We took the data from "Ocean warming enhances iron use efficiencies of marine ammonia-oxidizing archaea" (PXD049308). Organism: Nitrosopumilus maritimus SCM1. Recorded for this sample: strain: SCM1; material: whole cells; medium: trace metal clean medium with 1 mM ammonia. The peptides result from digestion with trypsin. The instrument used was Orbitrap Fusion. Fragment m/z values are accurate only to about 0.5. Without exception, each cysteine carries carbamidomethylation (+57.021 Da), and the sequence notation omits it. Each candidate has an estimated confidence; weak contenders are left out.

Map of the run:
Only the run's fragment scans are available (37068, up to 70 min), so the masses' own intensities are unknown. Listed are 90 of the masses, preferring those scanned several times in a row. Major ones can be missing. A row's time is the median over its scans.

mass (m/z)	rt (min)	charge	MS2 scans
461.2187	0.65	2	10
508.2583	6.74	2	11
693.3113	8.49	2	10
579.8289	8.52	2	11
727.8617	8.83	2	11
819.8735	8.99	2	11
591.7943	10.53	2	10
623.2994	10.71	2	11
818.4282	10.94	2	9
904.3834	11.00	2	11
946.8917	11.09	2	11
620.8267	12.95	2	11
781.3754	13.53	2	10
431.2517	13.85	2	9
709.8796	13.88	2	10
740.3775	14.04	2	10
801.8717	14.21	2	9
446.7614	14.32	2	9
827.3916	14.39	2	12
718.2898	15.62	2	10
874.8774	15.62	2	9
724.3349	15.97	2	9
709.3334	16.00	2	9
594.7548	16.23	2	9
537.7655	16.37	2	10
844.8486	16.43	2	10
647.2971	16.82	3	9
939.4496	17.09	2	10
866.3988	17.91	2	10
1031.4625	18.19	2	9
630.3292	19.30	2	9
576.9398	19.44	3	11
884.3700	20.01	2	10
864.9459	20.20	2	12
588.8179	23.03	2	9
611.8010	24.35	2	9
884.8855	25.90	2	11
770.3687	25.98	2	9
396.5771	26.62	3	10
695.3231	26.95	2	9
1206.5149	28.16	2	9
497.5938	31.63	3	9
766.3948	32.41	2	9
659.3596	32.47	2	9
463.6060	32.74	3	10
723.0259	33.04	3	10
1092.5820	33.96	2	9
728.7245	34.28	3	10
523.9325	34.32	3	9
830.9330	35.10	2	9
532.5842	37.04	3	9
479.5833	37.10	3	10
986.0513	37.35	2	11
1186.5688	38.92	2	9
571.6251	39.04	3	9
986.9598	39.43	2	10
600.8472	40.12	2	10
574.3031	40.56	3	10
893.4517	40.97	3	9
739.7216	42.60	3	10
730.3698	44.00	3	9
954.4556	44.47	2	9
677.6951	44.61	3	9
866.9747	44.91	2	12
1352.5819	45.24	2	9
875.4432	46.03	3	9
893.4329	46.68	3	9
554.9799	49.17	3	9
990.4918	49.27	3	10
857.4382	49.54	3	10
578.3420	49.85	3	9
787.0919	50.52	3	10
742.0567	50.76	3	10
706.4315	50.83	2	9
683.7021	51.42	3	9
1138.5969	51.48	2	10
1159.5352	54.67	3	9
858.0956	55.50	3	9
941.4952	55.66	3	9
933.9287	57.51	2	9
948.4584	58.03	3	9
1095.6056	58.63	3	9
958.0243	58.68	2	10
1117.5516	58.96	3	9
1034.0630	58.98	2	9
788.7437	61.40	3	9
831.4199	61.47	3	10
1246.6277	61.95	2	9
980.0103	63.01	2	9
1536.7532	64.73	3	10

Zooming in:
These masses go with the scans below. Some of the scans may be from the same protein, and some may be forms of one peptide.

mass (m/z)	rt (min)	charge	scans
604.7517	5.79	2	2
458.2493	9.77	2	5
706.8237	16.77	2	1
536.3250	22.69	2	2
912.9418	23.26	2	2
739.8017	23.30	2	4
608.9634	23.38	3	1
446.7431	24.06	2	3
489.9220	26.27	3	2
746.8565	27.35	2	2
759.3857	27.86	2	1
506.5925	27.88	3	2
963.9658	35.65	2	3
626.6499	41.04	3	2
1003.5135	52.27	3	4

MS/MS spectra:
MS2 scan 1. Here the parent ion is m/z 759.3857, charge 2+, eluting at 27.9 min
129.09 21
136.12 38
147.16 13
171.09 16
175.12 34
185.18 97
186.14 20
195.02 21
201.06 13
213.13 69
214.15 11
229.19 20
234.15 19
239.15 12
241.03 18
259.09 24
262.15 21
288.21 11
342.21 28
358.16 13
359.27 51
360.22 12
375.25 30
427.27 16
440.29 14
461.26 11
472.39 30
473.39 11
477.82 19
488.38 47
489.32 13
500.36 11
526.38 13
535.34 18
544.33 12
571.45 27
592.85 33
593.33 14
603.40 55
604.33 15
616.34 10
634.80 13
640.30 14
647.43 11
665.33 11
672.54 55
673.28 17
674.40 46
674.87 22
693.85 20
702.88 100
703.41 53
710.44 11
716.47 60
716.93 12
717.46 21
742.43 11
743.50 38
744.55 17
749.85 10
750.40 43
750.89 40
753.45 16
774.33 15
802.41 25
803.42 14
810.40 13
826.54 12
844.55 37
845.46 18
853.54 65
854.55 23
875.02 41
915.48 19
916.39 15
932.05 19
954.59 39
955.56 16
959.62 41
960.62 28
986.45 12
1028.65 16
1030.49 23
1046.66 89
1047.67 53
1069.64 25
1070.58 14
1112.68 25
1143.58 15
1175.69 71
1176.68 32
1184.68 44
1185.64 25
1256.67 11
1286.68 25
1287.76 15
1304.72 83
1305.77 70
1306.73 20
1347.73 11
Putative peptide: IGYDDTHIDILSR
Estimated confidence: 99%
Lower-ranked matches: nothing close
From: SMC domain protein (Nmar_1245, A9A1G2)
Fragment ions:
136.12  immonium Y
171.09  b2
175.12  y1
262.15  y2
375.25  y3
427.27  y7++
477.82  y8++
488.38  y4
489.32  y4 iso1
535.34  y9++
592.85  y10++
603.40  y5
604.33  y5 iso1
665.33  b6
672.54  b12++
674.40  y11++
702.88  y12++
716.47  y6
750.40  precursor-H2O++
802.41  b7
803.42  b7 iso1
853.54  y7
854.55  y7 iso1
915.48  b8
954.59  y8
955.56  y8 iso1
1030.49  b9
1069.64  y9
1070.58  y9 iso1
1143.58  b10
1184.68  y10
1185.64  y10 iso1
1256.67  b11
1347.73  y11

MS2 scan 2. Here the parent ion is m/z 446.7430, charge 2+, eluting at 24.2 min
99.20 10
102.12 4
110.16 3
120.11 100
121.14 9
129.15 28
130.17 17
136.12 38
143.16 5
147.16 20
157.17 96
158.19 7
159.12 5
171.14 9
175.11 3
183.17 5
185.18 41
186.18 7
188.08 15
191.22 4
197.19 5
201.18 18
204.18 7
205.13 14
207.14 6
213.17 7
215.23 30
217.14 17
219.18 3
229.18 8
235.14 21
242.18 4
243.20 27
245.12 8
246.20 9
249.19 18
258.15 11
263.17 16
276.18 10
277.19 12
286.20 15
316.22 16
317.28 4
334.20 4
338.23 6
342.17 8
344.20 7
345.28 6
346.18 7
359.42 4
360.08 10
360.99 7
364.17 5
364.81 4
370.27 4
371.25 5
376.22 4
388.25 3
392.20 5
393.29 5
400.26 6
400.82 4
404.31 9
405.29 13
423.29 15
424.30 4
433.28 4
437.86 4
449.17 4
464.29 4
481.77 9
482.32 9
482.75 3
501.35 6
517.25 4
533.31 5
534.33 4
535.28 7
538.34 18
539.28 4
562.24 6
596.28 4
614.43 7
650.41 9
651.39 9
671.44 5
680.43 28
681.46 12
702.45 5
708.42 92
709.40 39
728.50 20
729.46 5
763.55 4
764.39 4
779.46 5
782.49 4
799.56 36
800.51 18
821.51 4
Putative peptide: AIGLDFEK
Estimated confidence: 99%
Lower-ranked matches: nothing close
From: SMC domain protein (Nmar_1245, A9A1G2)
Fragment ions:
120.11  immonium F
129.15  y1-H2O
147.16  y1
157.17  a2
185.18  b2
242.18  b3
258.15  y2-H2O
276.18  y2
405.29  y3-H2O
423.29  y3
424.30  y3 iso1
538.34  y4
539.28  y4 iso1
651.39  y5
708.42  y6
709.40  y6 iso1
728.50  b7-H2O
729.46  b7-H2O iso1
821.51  y7

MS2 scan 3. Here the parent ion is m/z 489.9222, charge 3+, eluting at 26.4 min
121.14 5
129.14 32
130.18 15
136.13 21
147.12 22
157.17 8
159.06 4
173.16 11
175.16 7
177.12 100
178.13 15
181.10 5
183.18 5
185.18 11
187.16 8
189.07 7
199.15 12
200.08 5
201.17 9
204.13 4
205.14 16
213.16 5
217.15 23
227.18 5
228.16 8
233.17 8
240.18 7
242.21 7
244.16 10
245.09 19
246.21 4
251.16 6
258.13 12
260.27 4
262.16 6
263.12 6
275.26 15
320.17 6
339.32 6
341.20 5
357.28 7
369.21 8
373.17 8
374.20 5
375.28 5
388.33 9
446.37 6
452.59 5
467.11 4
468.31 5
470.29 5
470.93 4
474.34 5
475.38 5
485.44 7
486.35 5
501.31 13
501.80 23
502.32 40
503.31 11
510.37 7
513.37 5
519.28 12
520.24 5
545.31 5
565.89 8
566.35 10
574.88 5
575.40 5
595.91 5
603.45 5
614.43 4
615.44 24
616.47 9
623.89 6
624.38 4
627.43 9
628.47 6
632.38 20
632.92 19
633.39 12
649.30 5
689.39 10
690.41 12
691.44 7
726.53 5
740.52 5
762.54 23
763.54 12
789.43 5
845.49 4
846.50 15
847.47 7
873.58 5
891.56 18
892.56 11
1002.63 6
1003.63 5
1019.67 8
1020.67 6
Putative peptide: GFDEQEFINLKK
Estimated confidence: 99%
Lower-ranked matches: nothing close
From: SMC domain protein (Nmar_1245, A9A1G2)
Fragment ions:
129.14  y1-H2O
147.12  y1
177.12  a2
187.16  b2-H2O
205.14  b2
275.26  y2
320.17  b3
388.33  y3
446.37  y7++
501.31  y8-H2O++
502.32  y4
503.31  y4 iso1
510.37  y8++
574.88  y9++
615.44  y5
616.47  y5 iso1
632.38  y10++
762.54  y6
763.54  y6 iso1
891.56  y7
892.56  y7 iso1
1019.67  y8
1020.67  y8 iso1

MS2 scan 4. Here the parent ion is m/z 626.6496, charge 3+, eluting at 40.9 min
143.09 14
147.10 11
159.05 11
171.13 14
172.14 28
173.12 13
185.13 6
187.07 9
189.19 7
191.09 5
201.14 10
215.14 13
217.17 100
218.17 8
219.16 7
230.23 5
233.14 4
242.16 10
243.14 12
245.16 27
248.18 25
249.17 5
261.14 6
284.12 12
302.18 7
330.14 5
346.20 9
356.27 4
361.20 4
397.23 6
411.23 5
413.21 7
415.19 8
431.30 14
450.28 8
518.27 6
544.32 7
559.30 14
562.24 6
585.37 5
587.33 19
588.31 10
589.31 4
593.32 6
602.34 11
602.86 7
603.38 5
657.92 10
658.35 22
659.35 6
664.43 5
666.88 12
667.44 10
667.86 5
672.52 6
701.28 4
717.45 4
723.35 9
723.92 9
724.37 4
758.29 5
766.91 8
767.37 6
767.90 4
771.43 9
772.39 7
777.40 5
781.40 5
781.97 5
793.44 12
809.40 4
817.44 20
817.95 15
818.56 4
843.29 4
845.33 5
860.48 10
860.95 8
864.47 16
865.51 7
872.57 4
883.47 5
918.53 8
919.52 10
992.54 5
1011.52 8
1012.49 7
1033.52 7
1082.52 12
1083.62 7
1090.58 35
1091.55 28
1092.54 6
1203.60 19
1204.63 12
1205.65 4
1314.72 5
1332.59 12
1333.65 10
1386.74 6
Putative peptide: MITSIELGDFLAHSDTK
Estimated confidence: 99%
Lower-ranked matches: nothing close
From: SMC domain protein (Nmar_1245, A9A1G2)
Fragment ions:
147.10  y1
217.17  a2
230.23  y2-H2O
245.16  b2
248.18  y2
346.20  b3
415.19  b4-H2O
450.28  y4
587.33  y5
588.31  y5 iso1
602.34  y11++
657.92  y12-H2O++
658.35  y6
659.35  y6 iso1
666.88  y12++
723.35  y13++
766.91  y14++
771.43  y7
817.44  y15++
918.53  y8
1033.52  y9
1090.58  y10
1091.55  y10 iso1
1203.60  y11
1204.63  y11 iso1
1332.59  y12
1333.65  y12 iso1

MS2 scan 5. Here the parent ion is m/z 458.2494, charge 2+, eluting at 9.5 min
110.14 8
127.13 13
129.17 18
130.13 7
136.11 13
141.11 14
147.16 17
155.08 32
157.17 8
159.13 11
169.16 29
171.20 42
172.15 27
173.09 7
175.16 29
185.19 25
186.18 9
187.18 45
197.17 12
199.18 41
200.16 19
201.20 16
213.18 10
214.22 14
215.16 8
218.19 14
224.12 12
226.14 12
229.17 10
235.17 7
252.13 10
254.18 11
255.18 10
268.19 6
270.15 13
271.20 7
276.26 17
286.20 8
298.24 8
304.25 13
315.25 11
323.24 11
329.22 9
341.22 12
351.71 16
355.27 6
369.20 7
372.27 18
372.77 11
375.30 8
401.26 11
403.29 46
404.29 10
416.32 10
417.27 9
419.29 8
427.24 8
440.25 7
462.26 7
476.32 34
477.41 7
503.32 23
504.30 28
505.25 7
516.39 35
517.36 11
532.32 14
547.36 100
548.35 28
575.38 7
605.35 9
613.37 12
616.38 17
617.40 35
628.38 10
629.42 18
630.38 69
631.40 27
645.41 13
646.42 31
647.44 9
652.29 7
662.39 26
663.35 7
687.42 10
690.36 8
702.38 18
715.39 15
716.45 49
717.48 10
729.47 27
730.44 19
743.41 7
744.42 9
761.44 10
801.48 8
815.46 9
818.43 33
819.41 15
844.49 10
Putative peptide: DGPVATSLR
Estimated confidence: 95%
Lower-ranked matches: nothing close
From: SMC domain protein (Nmar_1245, A9A1G2)
Fragment ions:
155.08  b2-H2O
157.17  y1-H2O
175.16  y1
252.13  b3-H2O
270.15  b3
369.20  b4
375.30  y3
440.25  b5
476.32  y4
477.41  y4 iso1
547.36  y5
548.35  y5 iso1
628.38  b7 or y6-H2O
646.42  y6
647.44  y6 iso1
743.41  y7

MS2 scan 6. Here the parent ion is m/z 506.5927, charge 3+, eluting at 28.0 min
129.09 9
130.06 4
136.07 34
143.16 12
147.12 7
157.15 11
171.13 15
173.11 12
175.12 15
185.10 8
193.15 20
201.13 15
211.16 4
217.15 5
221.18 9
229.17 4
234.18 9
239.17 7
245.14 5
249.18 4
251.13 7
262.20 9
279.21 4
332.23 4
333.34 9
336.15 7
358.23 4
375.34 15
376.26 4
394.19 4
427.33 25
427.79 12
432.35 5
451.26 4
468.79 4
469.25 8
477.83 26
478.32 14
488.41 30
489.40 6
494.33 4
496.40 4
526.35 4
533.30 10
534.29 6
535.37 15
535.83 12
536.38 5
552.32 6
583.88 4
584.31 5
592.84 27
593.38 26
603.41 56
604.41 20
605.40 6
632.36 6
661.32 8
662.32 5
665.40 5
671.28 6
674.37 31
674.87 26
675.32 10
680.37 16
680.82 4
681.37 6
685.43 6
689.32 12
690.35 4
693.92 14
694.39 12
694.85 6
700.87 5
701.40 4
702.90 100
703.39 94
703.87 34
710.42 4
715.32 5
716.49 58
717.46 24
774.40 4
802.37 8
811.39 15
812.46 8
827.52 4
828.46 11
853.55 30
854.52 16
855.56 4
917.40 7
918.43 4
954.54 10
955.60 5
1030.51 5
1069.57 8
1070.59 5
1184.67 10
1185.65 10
Same neutral mass as scan 1, at another charge and at about the same time. Shared peaks include that scan's y8, y8++, y9, y9++, y10, y10++, y11++ and y12++.
Putative peptide: IGYDDTHIDILSR
Estimated confidence: 99%
Lower-ranked matches: nothing close
From: SMC domain protein (Nmar_1245, A9A1G2)
Fragment ions:
136.07  immonium Y
143.16  a2
157.15  y1-H2O
171.13  b2
175.12  y1
262.20  y2
333.34  b6++
358.23  y3-NH3
375.34  y3
376.26  y3 iso1
427.33  y7++
477.83  y8++
488.41  y4
489.40  y4 iso1
535.37  y9++
592.84  y10++
603.41  y5
604.41  y5 iso1
674.37  y11++
693.92  y12-H2O++
702.90  y12++
716.49  y6
717.46  y6 iso1
802.37  b7
853.55  y7
854.52  y7 iso1
954.54  y8
955.60  y8 iso1
1030.51  b9
1069.57  y9
1070.59  y9 iso1
1184.67  y10

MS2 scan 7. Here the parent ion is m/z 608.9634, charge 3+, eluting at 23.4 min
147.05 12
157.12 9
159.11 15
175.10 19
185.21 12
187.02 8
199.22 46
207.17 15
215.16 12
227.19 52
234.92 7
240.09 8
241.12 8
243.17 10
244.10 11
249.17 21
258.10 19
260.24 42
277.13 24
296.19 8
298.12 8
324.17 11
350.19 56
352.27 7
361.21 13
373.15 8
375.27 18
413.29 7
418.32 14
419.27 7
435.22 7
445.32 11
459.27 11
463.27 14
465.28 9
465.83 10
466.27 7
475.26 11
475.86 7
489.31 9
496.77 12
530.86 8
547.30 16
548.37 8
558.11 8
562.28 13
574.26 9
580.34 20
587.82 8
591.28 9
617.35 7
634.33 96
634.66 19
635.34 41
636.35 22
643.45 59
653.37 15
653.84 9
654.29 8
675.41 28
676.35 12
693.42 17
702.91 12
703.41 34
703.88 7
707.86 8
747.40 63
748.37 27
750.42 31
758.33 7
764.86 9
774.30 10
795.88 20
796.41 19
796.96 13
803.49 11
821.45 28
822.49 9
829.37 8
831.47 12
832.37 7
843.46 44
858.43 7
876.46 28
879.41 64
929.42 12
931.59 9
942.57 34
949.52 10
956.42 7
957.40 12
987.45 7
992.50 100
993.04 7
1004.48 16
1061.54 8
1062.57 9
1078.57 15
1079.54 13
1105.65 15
Putative peptide: EAIHEIQQEISENER
Estimated confidence: 99%
Lower-ranked matches: nothing close
From: SMC domain protein (Nmar_1245, A9A1G2)
Fragment ions:
157.12  y1-H2O
175.10  y1
296.19  b3-H2O
418.32  y3
475.26  b8++
530.86  b9-H2O++
547.30  y4
562.28  b5-H2O
580.34  b5
617.35  y5-NH3
634.33  y5
675.41  b6-H2O
676.35  b6-H2O iso1
693.42  b6
747.40  y6
748.37  y6 iso1
803.49  b7-H2O
821.45  b7
822.49  b7 iso1
858.43  y7-H2O
876.46  y7
949.52  b8
987.45  y8-NH3
1004.48  y8
1078.57  b9
1079.54  b9 iso1

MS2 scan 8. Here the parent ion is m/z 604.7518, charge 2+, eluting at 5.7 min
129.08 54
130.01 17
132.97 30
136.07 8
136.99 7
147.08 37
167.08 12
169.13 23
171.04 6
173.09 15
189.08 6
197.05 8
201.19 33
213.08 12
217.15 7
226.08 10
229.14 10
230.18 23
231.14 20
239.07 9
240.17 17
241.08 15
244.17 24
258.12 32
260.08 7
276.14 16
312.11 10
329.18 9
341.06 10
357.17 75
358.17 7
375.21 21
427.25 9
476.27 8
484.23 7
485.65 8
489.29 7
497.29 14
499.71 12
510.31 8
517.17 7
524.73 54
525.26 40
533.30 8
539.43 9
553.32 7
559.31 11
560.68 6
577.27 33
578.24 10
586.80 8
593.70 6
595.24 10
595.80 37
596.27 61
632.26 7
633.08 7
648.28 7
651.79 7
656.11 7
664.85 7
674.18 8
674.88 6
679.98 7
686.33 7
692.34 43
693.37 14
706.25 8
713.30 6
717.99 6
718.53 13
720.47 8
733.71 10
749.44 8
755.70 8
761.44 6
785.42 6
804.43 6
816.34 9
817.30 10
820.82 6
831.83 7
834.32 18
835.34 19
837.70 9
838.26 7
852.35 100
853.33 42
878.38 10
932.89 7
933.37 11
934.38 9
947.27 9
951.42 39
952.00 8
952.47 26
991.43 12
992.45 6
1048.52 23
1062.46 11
Putative peptide: CPVCDSDVEK
Estimated confidence: 99%
Lower-ranked matches: nothing close
From: SMC domain protein (Nmar_1245, A9A1G2)
Fragment ions:
129.08  y1-H2O
132.97  a1
147.08  y1
230.18  a2
240.17  b2-H2O
258.12  b2
276.14  y2
329.18  a3
357.17  b3
375.21  y3
476.27  y8++
489.29  a4
517.17  b4
524.73  y9++
559.31  y5-H2O
577.27  y5
578.24  y5 iso1
595.80  precursor-H2O++
632.26  b5
692.34  y6
693.37  y6 iso1
816.34  b7-H2O
834.32  b7
835.34  y7-NH3
852.35  y7
853.33  y7 iso1
933.37  b8
951.42  y8
1048.52  y9
1062.46  b9

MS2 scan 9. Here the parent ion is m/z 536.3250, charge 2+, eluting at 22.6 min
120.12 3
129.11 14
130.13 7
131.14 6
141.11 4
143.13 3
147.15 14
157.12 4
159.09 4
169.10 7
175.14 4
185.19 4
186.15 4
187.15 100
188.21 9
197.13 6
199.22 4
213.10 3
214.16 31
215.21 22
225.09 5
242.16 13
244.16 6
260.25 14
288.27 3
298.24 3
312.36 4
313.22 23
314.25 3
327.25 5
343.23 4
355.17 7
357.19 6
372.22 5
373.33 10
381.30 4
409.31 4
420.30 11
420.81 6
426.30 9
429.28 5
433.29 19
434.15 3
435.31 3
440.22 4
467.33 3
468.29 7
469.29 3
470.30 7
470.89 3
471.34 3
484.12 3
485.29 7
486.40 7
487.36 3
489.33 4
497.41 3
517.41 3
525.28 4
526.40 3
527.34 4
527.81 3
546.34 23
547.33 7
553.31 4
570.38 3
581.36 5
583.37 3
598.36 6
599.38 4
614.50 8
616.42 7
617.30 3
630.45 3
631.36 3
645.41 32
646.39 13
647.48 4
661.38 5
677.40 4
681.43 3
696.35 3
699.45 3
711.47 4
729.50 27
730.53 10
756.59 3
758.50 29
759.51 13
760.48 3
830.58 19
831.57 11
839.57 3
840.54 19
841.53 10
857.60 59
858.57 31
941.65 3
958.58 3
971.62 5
Putative peptide: TLQDQIILK
Estimated confidence: 99%
Lower-ranked matches: nothing close
From: SMC domain protein (Nmar_1245, A9A1G2)
Fragment ions:
129.11  y1-H2O
147.15  y1
187.15  a2
197.13  b2-H2O
215.21  b2
242.16  y2-H2O
260.25  y2
343.23  b3
373.33  y3
420.30  y7-H2O++
440.22  b4-H2O
486.40  y4
614.50  y5
681.43  b6-H2O
699.45  b6
711.47  y6-H2O
729.50  y6
730.53  y6 iso1
839.57  y7-H2O
840.54  y7-NH3
841.53  y7-NH3 iso1
857.60  y7
858.57  y7 iso1

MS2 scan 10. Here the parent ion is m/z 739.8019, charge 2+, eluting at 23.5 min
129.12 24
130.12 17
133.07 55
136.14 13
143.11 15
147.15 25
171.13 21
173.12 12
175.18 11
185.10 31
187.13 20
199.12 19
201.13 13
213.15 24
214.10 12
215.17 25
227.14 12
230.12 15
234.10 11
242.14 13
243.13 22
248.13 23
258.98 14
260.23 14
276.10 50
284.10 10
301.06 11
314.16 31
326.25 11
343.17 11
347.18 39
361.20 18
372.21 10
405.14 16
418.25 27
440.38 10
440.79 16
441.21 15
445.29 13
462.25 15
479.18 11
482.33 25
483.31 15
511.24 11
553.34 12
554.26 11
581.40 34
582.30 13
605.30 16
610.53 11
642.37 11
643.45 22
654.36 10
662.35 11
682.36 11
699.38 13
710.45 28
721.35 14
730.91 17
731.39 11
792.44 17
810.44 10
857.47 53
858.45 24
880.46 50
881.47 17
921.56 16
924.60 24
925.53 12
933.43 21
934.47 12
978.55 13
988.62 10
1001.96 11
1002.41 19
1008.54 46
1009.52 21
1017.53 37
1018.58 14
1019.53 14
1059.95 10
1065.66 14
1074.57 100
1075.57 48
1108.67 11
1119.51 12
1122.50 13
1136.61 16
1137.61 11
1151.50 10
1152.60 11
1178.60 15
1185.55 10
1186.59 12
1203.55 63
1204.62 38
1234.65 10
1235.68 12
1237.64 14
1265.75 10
Putative peptide: DCEGCFEYASLK
Estimated confidence: 99%
Lower-ranked matches: nothing close
From: SMC domain protein (Nmar_1245, A9A1G2)
Fragment ions:
129.12  y1-H2O
136.14  immonium Y
147.15  y1
248.13  a2
260.23  y2
276.10  b2
347.18  y3
405.14  b3
418.25  y4
462.25  b4
581.40  y5
582.30  y5 iso1
682.36  y11++
710.45  y6
730.91  precursor-H2O++
857.47  y7
858.45  y7 iso1
1017.53  y8
1018.58  y8 iso1
1074.57  y9
1075.57  y9 iso1
1185.55  y10-H2O
1186.59  y10-NH3
1203.55  y10
1204.62  y10 iso1

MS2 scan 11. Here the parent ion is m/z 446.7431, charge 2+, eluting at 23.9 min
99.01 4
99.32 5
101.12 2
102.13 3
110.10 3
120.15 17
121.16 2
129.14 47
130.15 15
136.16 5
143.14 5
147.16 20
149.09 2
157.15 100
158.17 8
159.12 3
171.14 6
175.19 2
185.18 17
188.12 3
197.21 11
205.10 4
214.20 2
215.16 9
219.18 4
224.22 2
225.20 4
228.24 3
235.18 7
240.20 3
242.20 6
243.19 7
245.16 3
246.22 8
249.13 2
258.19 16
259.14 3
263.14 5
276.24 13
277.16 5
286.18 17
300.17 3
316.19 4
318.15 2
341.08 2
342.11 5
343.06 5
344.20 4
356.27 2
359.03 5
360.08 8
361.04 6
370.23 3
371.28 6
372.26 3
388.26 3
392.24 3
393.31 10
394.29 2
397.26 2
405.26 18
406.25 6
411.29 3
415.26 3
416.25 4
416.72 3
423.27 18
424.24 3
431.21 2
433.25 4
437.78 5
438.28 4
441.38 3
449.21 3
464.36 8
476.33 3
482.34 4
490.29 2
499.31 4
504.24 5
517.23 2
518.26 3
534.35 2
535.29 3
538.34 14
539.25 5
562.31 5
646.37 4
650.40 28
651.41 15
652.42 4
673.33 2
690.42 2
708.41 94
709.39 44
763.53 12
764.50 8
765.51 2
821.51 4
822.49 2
The same precursor as scan 2 and at about the same time. The peaks in common include scan 2's b3, y1, y2, y3, y4, y5, y6 and y7.
Putative peptide: AIGLDFEK
Estimated confidence: 99%
Lower-ranked matches: nothing close
From: SMC domain protein (Nmar_1245, A9A1G2)
Fragment ions:
120.15  immonium F
129.14  y1-H2O
147.16  y1
157.15  a2
185.18  b2
214.20  a3
224.22  b3-H2O
242.20  b3
258.19  y2-H2O
276.24  y2
405.26  y3-H2O
423.27  y3
424.24  y3 iso1
538.34  y4
539.25  y4 iso1
651.41  y5
652.42  y5 iso1
690.42  y6-H2O
708.41  y6
709.39  y6 iso1
821.51  y7
822.49  y7 iso1

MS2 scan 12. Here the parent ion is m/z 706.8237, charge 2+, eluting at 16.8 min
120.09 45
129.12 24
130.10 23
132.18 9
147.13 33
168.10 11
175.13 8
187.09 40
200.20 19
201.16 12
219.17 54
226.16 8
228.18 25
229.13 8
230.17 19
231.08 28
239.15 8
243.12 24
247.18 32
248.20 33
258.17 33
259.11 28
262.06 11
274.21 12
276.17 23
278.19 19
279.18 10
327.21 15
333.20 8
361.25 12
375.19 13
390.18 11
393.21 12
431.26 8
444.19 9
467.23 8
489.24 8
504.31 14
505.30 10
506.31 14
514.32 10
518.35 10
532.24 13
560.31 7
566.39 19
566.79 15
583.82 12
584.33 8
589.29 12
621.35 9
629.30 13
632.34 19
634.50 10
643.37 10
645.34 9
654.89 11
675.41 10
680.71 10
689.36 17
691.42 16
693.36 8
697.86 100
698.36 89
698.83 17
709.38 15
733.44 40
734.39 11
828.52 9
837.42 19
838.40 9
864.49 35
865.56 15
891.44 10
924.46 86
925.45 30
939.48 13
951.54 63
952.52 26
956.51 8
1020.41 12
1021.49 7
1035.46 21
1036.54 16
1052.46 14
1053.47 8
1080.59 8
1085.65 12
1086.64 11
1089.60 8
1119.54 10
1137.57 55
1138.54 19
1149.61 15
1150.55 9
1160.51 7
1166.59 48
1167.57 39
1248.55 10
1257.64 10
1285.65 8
Putative peptide: QFGESMTQEVEK
Estimated confidence: 99%
Lower-ranked matches: nothing close
From: SMC domain protein (Nmar_1245, A9A1G2)
Fragment ions:
120.09  immonium F
129.12  y1-H2O
147.13  y1
248.20  a2
258.17  b2-H2O
276.17  y2 or b2
333.20  b3
375.19  y3
444.19  b4-H2O
467.23  y8-H2O++
504.31  y4
532.24  b5-NH3
560.31  y10-H2O++
632.34  y5
697.86  precursor-H2O++
733.44  y6
734.39  y6 iso1
864.49  y7
865.56  y7 iso1
891.44  b8-H2O
951.54  y8
952.52  y8 iso1
1020.41  b9-H2O
1080.59  y9
1119.54  b10-H2O or y10-H2O
1137.57  y10
1138.54  y10 iso1
1248.55  b11-H2O

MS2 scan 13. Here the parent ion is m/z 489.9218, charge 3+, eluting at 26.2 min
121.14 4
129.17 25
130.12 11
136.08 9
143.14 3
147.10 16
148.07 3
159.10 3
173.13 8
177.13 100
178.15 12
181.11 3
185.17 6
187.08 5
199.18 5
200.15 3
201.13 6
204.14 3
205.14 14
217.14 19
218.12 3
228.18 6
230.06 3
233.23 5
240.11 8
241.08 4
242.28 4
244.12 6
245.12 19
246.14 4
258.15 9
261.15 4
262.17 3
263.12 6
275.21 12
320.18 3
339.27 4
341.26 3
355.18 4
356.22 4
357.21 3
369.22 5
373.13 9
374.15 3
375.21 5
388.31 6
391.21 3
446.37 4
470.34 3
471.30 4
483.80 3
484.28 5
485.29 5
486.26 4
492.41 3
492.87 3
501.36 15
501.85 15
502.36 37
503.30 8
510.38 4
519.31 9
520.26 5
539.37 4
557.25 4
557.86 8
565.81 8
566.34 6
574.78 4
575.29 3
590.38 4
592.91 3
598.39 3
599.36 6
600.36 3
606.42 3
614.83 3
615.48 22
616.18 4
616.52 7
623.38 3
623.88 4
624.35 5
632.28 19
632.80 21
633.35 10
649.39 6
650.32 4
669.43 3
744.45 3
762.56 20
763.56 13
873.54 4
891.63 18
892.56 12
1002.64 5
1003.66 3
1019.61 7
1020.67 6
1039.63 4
The same precursor as scan 3 and at about the same time. The peaks in common include scan 3's y2, y3, y4, y5, y6, y7, y8 and y10++.
Putative peptide: GFDEQEFINLKK
Estimated confidence: 99%
Lower-ranked matches: nothing close
From: SMC domain protein (Nmar_1245, A9A1G2)
Fragment ions:
129.17  y1-H2O
147.10  y1
177.13  a2
187.08  b2-H2O
205.14  b2
258.15  y2-NH3
275.21  y2
320.18  b3
388.31  y3
501.36  y8-H2O++
502.36  y4
503.30  y4 iso1
615.48  y5
632.80  y10++
762.56  y6
891.63  y7
892.56  y7 iso1
1019.61  y8

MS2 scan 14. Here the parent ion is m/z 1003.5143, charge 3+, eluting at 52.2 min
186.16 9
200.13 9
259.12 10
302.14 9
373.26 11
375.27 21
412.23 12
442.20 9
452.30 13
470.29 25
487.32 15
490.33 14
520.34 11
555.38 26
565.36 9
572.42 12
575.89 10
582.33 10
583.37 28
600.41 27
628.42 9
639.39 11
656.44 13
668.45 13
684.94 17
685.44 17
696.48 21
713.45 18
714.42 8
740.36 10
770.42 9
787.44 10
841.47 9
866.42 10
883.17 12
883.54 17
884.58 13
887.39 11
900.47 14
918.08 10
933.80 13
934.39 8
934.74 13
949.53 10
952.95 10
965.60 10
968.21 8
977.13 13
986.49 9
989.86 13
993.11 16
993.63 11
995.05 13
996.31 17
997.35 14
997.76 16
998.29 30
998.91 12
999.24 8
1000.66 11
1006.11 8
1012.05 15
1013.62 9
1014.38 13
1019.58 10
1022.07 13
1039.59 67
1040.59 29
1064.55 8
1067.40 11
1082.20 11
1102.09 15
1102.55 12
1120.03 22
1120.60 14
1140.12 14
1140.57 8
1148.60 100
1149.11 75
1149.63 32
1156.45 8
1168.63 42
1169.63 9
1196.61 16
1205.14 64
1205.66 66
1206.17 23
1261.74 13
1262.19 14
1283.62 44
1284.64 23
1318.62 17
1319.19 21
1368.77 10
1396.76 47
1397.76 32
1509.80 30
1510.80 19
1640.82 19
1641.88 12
Putative peptide: LGMANLLGGSNLNLMILDEPTTHLDAER
Estimated confidence: 99%
Lower-ranked matches: nothing close
From: SMC domain protein (Nmar_1245, A9A1G2)
Fragment ions:
373.26  b4
375.27  y3
470.29  b5-NH3
487.32  b5
490.33  y4
520.34  y9++
572.42  a6
582.33  b6-H2O
583.37  b6-NH3
600.41  b6
684.94  b14++
696.48  b7-NH3
713.45  b7
714.42  b7 iso1
740.36  y6
770.42  b8
841.47  y7
997.76  precursor-H2O+++
1039.59  y9
1040.59  y9 iso1
1120.03  y20++
1148.60  y21++
1168.63  y10
1169.63  y10 iso1
1205.14  y22++
1261.74  y23++
1283.62  y11
1284.64  y11 iso1
1368.77  b14
1396.76  y12
1397.76  y12 iso1
1509.80  y13
1510.80  y13 iso1
1640.82  y14
1641.88  y14 iso1

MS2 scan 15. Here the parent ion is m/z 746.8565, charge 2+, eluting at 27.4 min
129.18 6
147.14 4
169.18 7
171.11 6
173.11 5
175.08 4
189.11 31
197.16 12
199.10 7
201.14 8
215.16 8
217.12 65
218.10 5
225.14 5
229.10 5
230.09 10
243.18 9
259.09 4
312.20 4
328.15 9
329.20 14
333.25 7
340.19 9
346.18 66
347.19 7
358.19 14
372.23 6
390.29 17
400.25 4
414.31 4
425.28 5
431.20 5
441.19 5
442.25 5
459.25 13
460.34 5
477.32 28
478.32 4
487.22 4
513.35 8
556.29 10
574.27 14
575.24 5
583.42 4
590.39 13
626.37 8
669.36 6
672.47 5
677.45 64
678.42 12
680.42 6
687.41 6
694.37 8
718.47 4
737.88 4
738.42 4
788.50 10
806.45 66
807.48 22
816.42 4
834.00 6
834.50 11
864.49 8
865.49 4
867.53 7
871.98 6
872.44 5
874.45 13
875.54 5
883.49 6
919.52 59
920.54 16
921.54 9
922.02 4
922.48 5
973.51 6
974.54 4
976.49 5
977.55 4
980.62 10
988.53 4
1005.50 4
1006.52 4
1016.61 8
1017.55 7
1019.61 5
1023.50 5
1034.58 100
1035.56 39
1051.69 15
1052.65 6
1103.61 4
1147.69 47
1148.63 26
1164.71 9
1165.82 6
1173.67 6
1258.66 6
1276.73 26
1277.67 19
Putative peptide: SEELDLESLSGGEK
Estimated confidence: 99%
Lower-ranked matches: nothing close
From: SMC domain protein (Nmar_1245, A9A1G2)
Fragment ions:
129.18  y1-H2O
147.14  y1
189.11  a2
199.10  b2-H2O
217.12  b2
328.15  b3-H2O
329.20  b3-NH3
333.25  y3
346.18  b3
372.23  y4-H2O
390.29  y4
431.20  a4
441.19  b4-H2O
459.25  b4
477.32  y5
478.32  y5 iso1
556.29  b5-H2O
574.27  b5
575.24  b5 iso1
590.39  y6
669.36  b6-H2O
677.45  y7
678.42  y7 iso1
687.41  b6
694.37  y13-H2O++
788.50  y8-H2O
806.45  y8
807.48  y8 iso1
816.42  b7
919.52  y9
920.54  y9 iso1
988.53  a9
1016.61  b9 or y10-H2O
1034.58  y10
1035.56  y10 iso1
1103.61  b10
1147.69  y11
1148.63  y11 iso1
1258.66  y12-H2O
1276.73  y12
1277.67  y12 iso1

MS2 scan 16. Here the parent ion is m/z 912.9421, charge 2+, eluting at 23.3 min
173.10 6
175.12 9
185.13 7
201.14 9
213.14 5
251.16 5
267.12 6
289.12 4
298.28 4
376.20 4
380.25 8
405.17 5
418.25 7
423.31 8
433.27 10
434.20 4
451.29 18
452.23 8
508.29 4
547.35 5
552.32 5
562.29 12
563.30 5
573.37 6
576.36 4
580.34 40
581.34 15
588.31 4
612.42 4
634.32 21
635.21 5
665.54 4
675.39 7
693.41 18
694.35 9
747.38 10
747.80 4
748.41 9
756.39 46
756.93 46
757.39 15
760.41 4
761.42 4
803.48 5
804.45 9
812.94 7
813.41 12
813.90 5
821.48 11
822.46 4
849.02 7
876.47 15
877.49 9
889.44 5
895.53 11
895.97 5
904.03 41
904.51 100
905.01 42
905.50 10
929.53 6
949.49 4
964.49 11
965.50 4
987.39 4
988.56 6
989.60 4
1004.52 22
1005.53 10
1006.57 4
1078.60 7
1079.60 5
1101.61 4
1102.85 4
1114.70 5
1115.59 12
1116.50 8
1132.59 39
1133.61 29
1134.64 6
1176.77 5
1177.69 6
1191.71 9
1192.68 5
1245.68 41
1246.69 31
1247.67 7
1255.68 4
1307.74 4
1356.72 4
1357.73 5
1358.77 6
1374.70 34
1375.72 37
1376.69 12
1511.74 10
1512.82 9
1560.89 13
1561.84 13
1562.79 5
Same neutral mass as scan 7, at another charge and at about the same time. Recurring here: that scan's b9, y1, y3, y4, y5, y6, y7 and y8.
Putative peptide: EAIHEIQQEISENER
Estimated confidence: 99%
Lower-ranked matches: nothing close
From: SMC domain protein (Nmar_1245, A9A1G2)
Fragment ions:
173.10  a2
175.12  y1
201.14  b2
418.25  y3
423.31  a4
433.27  b4-H2O
434.20  b4-H2O iso1
451.29  b4
547.35  y4
552.32  a5
562.29  b5-H2O
580.34  b5
581.34  b5 iso1
634.32  y5
635.21  y5 iso1
675.39  b6-H2O
693.41  b6
694.35  b6 iso1
747.38  y6
756.39  y12++
803.48  b7-H2O
804.45  b7-NH3
812.94  y13++
821.48  b7
822.46  b7 iso1
876.47  y7
877.49  y7 iso1
904.03  precursor-H2O++
949.49  b8
1004.52  y8
1005.53  y8 iso1
1078.60  b9
1079.60  b9 iso1
1115.59  y9-NH3
1116.50  y9-NH3 iso1
1132.59  y9
1133.61  y9 iso1
1191.71  b10
1192.68  b10 iso1
1245.68  y10
1246.69  y10 iso1
1356.72  y11-H2O
1357.73  y11-NH3
1374.70  y11
1511.74  y12
1512.82  y12 iso1

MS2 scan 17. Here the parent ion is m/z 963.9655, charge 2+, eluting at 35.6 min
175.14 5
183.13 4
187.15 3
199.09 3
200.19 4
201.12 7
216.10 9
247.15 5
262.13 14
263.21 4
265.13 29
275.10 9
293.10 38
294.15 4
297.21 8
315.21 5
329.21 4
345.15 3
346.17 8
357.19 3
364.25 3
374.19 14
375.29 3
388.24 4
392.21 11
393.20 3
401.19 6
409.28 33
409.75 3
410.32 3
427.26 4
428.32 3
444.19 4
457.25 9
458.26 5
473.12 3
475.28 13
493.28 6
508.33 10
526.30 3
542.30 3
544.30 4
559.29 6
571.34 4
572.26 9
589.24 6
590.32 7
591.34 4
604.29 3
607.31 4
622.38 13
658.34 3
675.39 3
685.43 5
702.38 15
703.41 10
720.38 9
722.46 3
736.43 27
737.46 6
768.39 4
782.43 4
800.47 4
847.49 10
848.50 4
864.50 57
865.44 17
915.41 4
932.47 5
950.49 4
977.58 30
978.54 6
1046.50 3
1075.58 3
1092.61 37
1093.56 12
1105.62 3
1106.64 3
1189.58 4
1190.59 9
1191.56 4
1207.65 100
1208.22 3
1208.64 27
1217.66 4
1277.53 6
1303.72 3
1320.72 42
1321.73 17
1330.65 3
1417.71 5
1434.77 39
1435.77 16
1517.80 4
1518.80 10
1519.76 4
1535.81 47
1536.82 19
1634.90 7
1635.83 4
Putative peptide: EYVTNLDDIQNNVFSR
Estimated confidence: 99%
Lower-ranked matches: nothing close
From: SMC domain protein (Nmar_1245, A9A1G2)
Fragment ions:
175.14  y1
262.13  y2
265.13  a2
275.10  b2-H2O
293.10  b2
364.25  a3
374.19  b3-H2O
375.29  b3-H2O iso1
392.21  b3
393.20  b3 iso1
409.28  y3
475.28  b4-H2O
493.28  b4
508.33  y4
589.24  b5-H2O
590.32  b5-NH3
607.31  b5
622.38  y5
702.38  b6-H2O
720.38  b6
736.43  y6
737.46  y6 iso1
768.39  y13++
847.49  y7-NH3
848.50  y7-NH3 iso1
864.50  y7
865.44  y7 iso1
932.47  b8-H2O
950.49  b8
977.58  y8
978.54  y8 iso1
1046.50  b9-NH3
1075.58  y9-NH3
1092.61  y9
1093.56  y9 iso1
1189.58  y10-H2O
1190.59  y10-NH3
1191.56  b10
1207.65  y10
1303.72  y11-NH3
1320.72  y11
1321.73  y11 iso1
1417.71  y12-NH3
1434.77  y12
1435.77  y12 iso1
1517.80  y13-H2O
1518.80  b13
1519.76  b13 iso1
1535.81  y13
1536.82  y13 iso1
1634.90  y14
1635.83  y14 iso1

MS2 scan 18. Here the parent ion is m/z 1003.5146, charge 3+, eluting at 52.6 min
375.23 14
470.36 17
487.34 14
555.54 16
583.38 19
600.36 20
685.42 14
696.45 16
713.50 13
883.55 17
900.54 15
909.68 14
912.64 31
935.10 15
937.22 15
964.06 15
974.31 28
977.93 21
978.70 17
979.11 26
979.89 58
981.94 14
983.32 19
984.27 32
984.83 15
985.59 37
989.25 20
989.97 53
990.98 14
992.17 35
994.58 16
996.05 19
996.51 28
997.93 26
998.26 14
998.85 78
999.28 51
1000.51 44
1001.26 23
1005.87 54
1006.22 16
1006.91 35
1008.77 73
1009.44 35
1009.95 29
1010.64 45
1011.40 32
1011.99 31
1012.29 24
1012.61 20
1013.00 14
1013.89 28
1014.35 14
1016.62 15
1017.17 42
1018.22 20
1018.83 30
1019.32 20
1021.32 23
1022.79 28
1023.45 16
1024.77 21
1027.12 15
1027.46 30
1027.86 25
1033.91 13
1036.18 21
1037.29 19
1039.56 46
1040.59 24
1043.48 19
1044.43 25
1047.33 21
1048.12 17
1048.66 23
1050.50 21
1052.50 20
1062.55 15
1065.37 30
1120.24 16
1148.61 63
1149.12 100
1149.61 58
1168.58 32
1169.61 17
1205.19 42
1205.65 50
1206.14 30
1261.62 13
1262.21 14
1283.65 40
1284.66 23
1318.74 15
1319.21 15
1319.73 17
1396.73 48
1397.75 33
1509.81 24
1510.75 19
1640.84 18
Same precursor as scan 14 and at about the same time. Recurring here: scan 14's y11, y12, y13, y14, y20++, y21++, y22++ and y23++.
Putative peptide: LGMANLLGGSNLNLMILDEPTTHLDAER
Estimated confidence: 99%
Lower-ranked matches: nothing close
From: SMC domain protein (Nmar_1245, A9A1G2)
Fragment ions:
375.23  y3
487.34  b5
583.38  b6-NH3
600.36  b6
696.45  b7-NH3
713.50  b7
985.59  b19++
997.93  precursor-H2O+++
1010.64  b11-H2O
1039.56  y9
1040.59  y9 iso1
1120.24  y20++
1148.61  y21++
1168.58  y10
1169.61  y10 iso1
1205.19  y22++
1261.62  y23++
1283.65  y11
1284.66  y11 iso1
1318.74  y24++
1396.73  y12
1397.75  y12 iso1
1509.81  y13
1510.75  y13 iso1
1640.84  y14

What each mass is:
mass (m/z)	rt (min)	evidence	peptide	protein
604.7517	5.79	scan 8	CPVCDSDVEK	SMC domain protein (A9A1G2)
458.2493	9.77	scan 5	DGPVATSLR	SMC domain protein (A9A1G2)
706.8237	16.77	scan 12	QFGESMTQEVEK	SMC domain protein (A9A1G2)
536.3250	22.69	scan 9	TLQDQIILK	SMC domain protein (A9A1G2)
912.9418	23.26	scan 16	EAIHEIQQEISENER	SMC domain protein (A9A1G2)
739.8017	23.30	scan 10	DCEGCFEYASLK	SMC domain protein (A9A1G2)
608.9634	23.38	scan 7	EAIHEIQQEISENER	SMC domain protein (A9A1G2)
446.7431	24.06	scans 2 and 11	AIGLDFEK	SMC domain protein (A9A1G2)
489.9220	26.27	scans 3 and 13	GFDEQEFINLKK	SMC domain protein (A9A1G2)
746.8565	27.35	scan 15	SEELDLESLSGGEK	SMC domain protein (A9A1G2)
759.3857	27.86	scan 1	IGYDDTHIDILSR	SMC domain protein (A9A1G2)
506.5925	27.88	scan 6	IGYDDTHIDILSR	SMC domain protein (A9A1G2)
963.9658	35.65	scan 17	EYVTNLDDIQNNVFSR	SMC domain protein (A9A1G2)
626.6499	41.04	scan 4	MITSIELGDFLAHSDTK	SMC domain protein (A9A1G2)
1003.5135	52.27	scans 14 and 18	LGMANLLGGSNLNLMILDEPTTHLDAER	SMC domain protein (A9A1G2)

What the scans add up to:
- Scans 1, 2, 3, 4, 5, 6, 7, 8, 9, 10, 11, 12, 13, 14, 15, 16, 17 and 18: 13 peptides of SMC domain protein (Nmar_1245, A9A1G2). These scans cover residues 1-17, 113-132, 190-202, 265-279, 283-294, 342-351, 367-375, 465-476, 521-545, 587-600 and 609-636 of its 693 residues.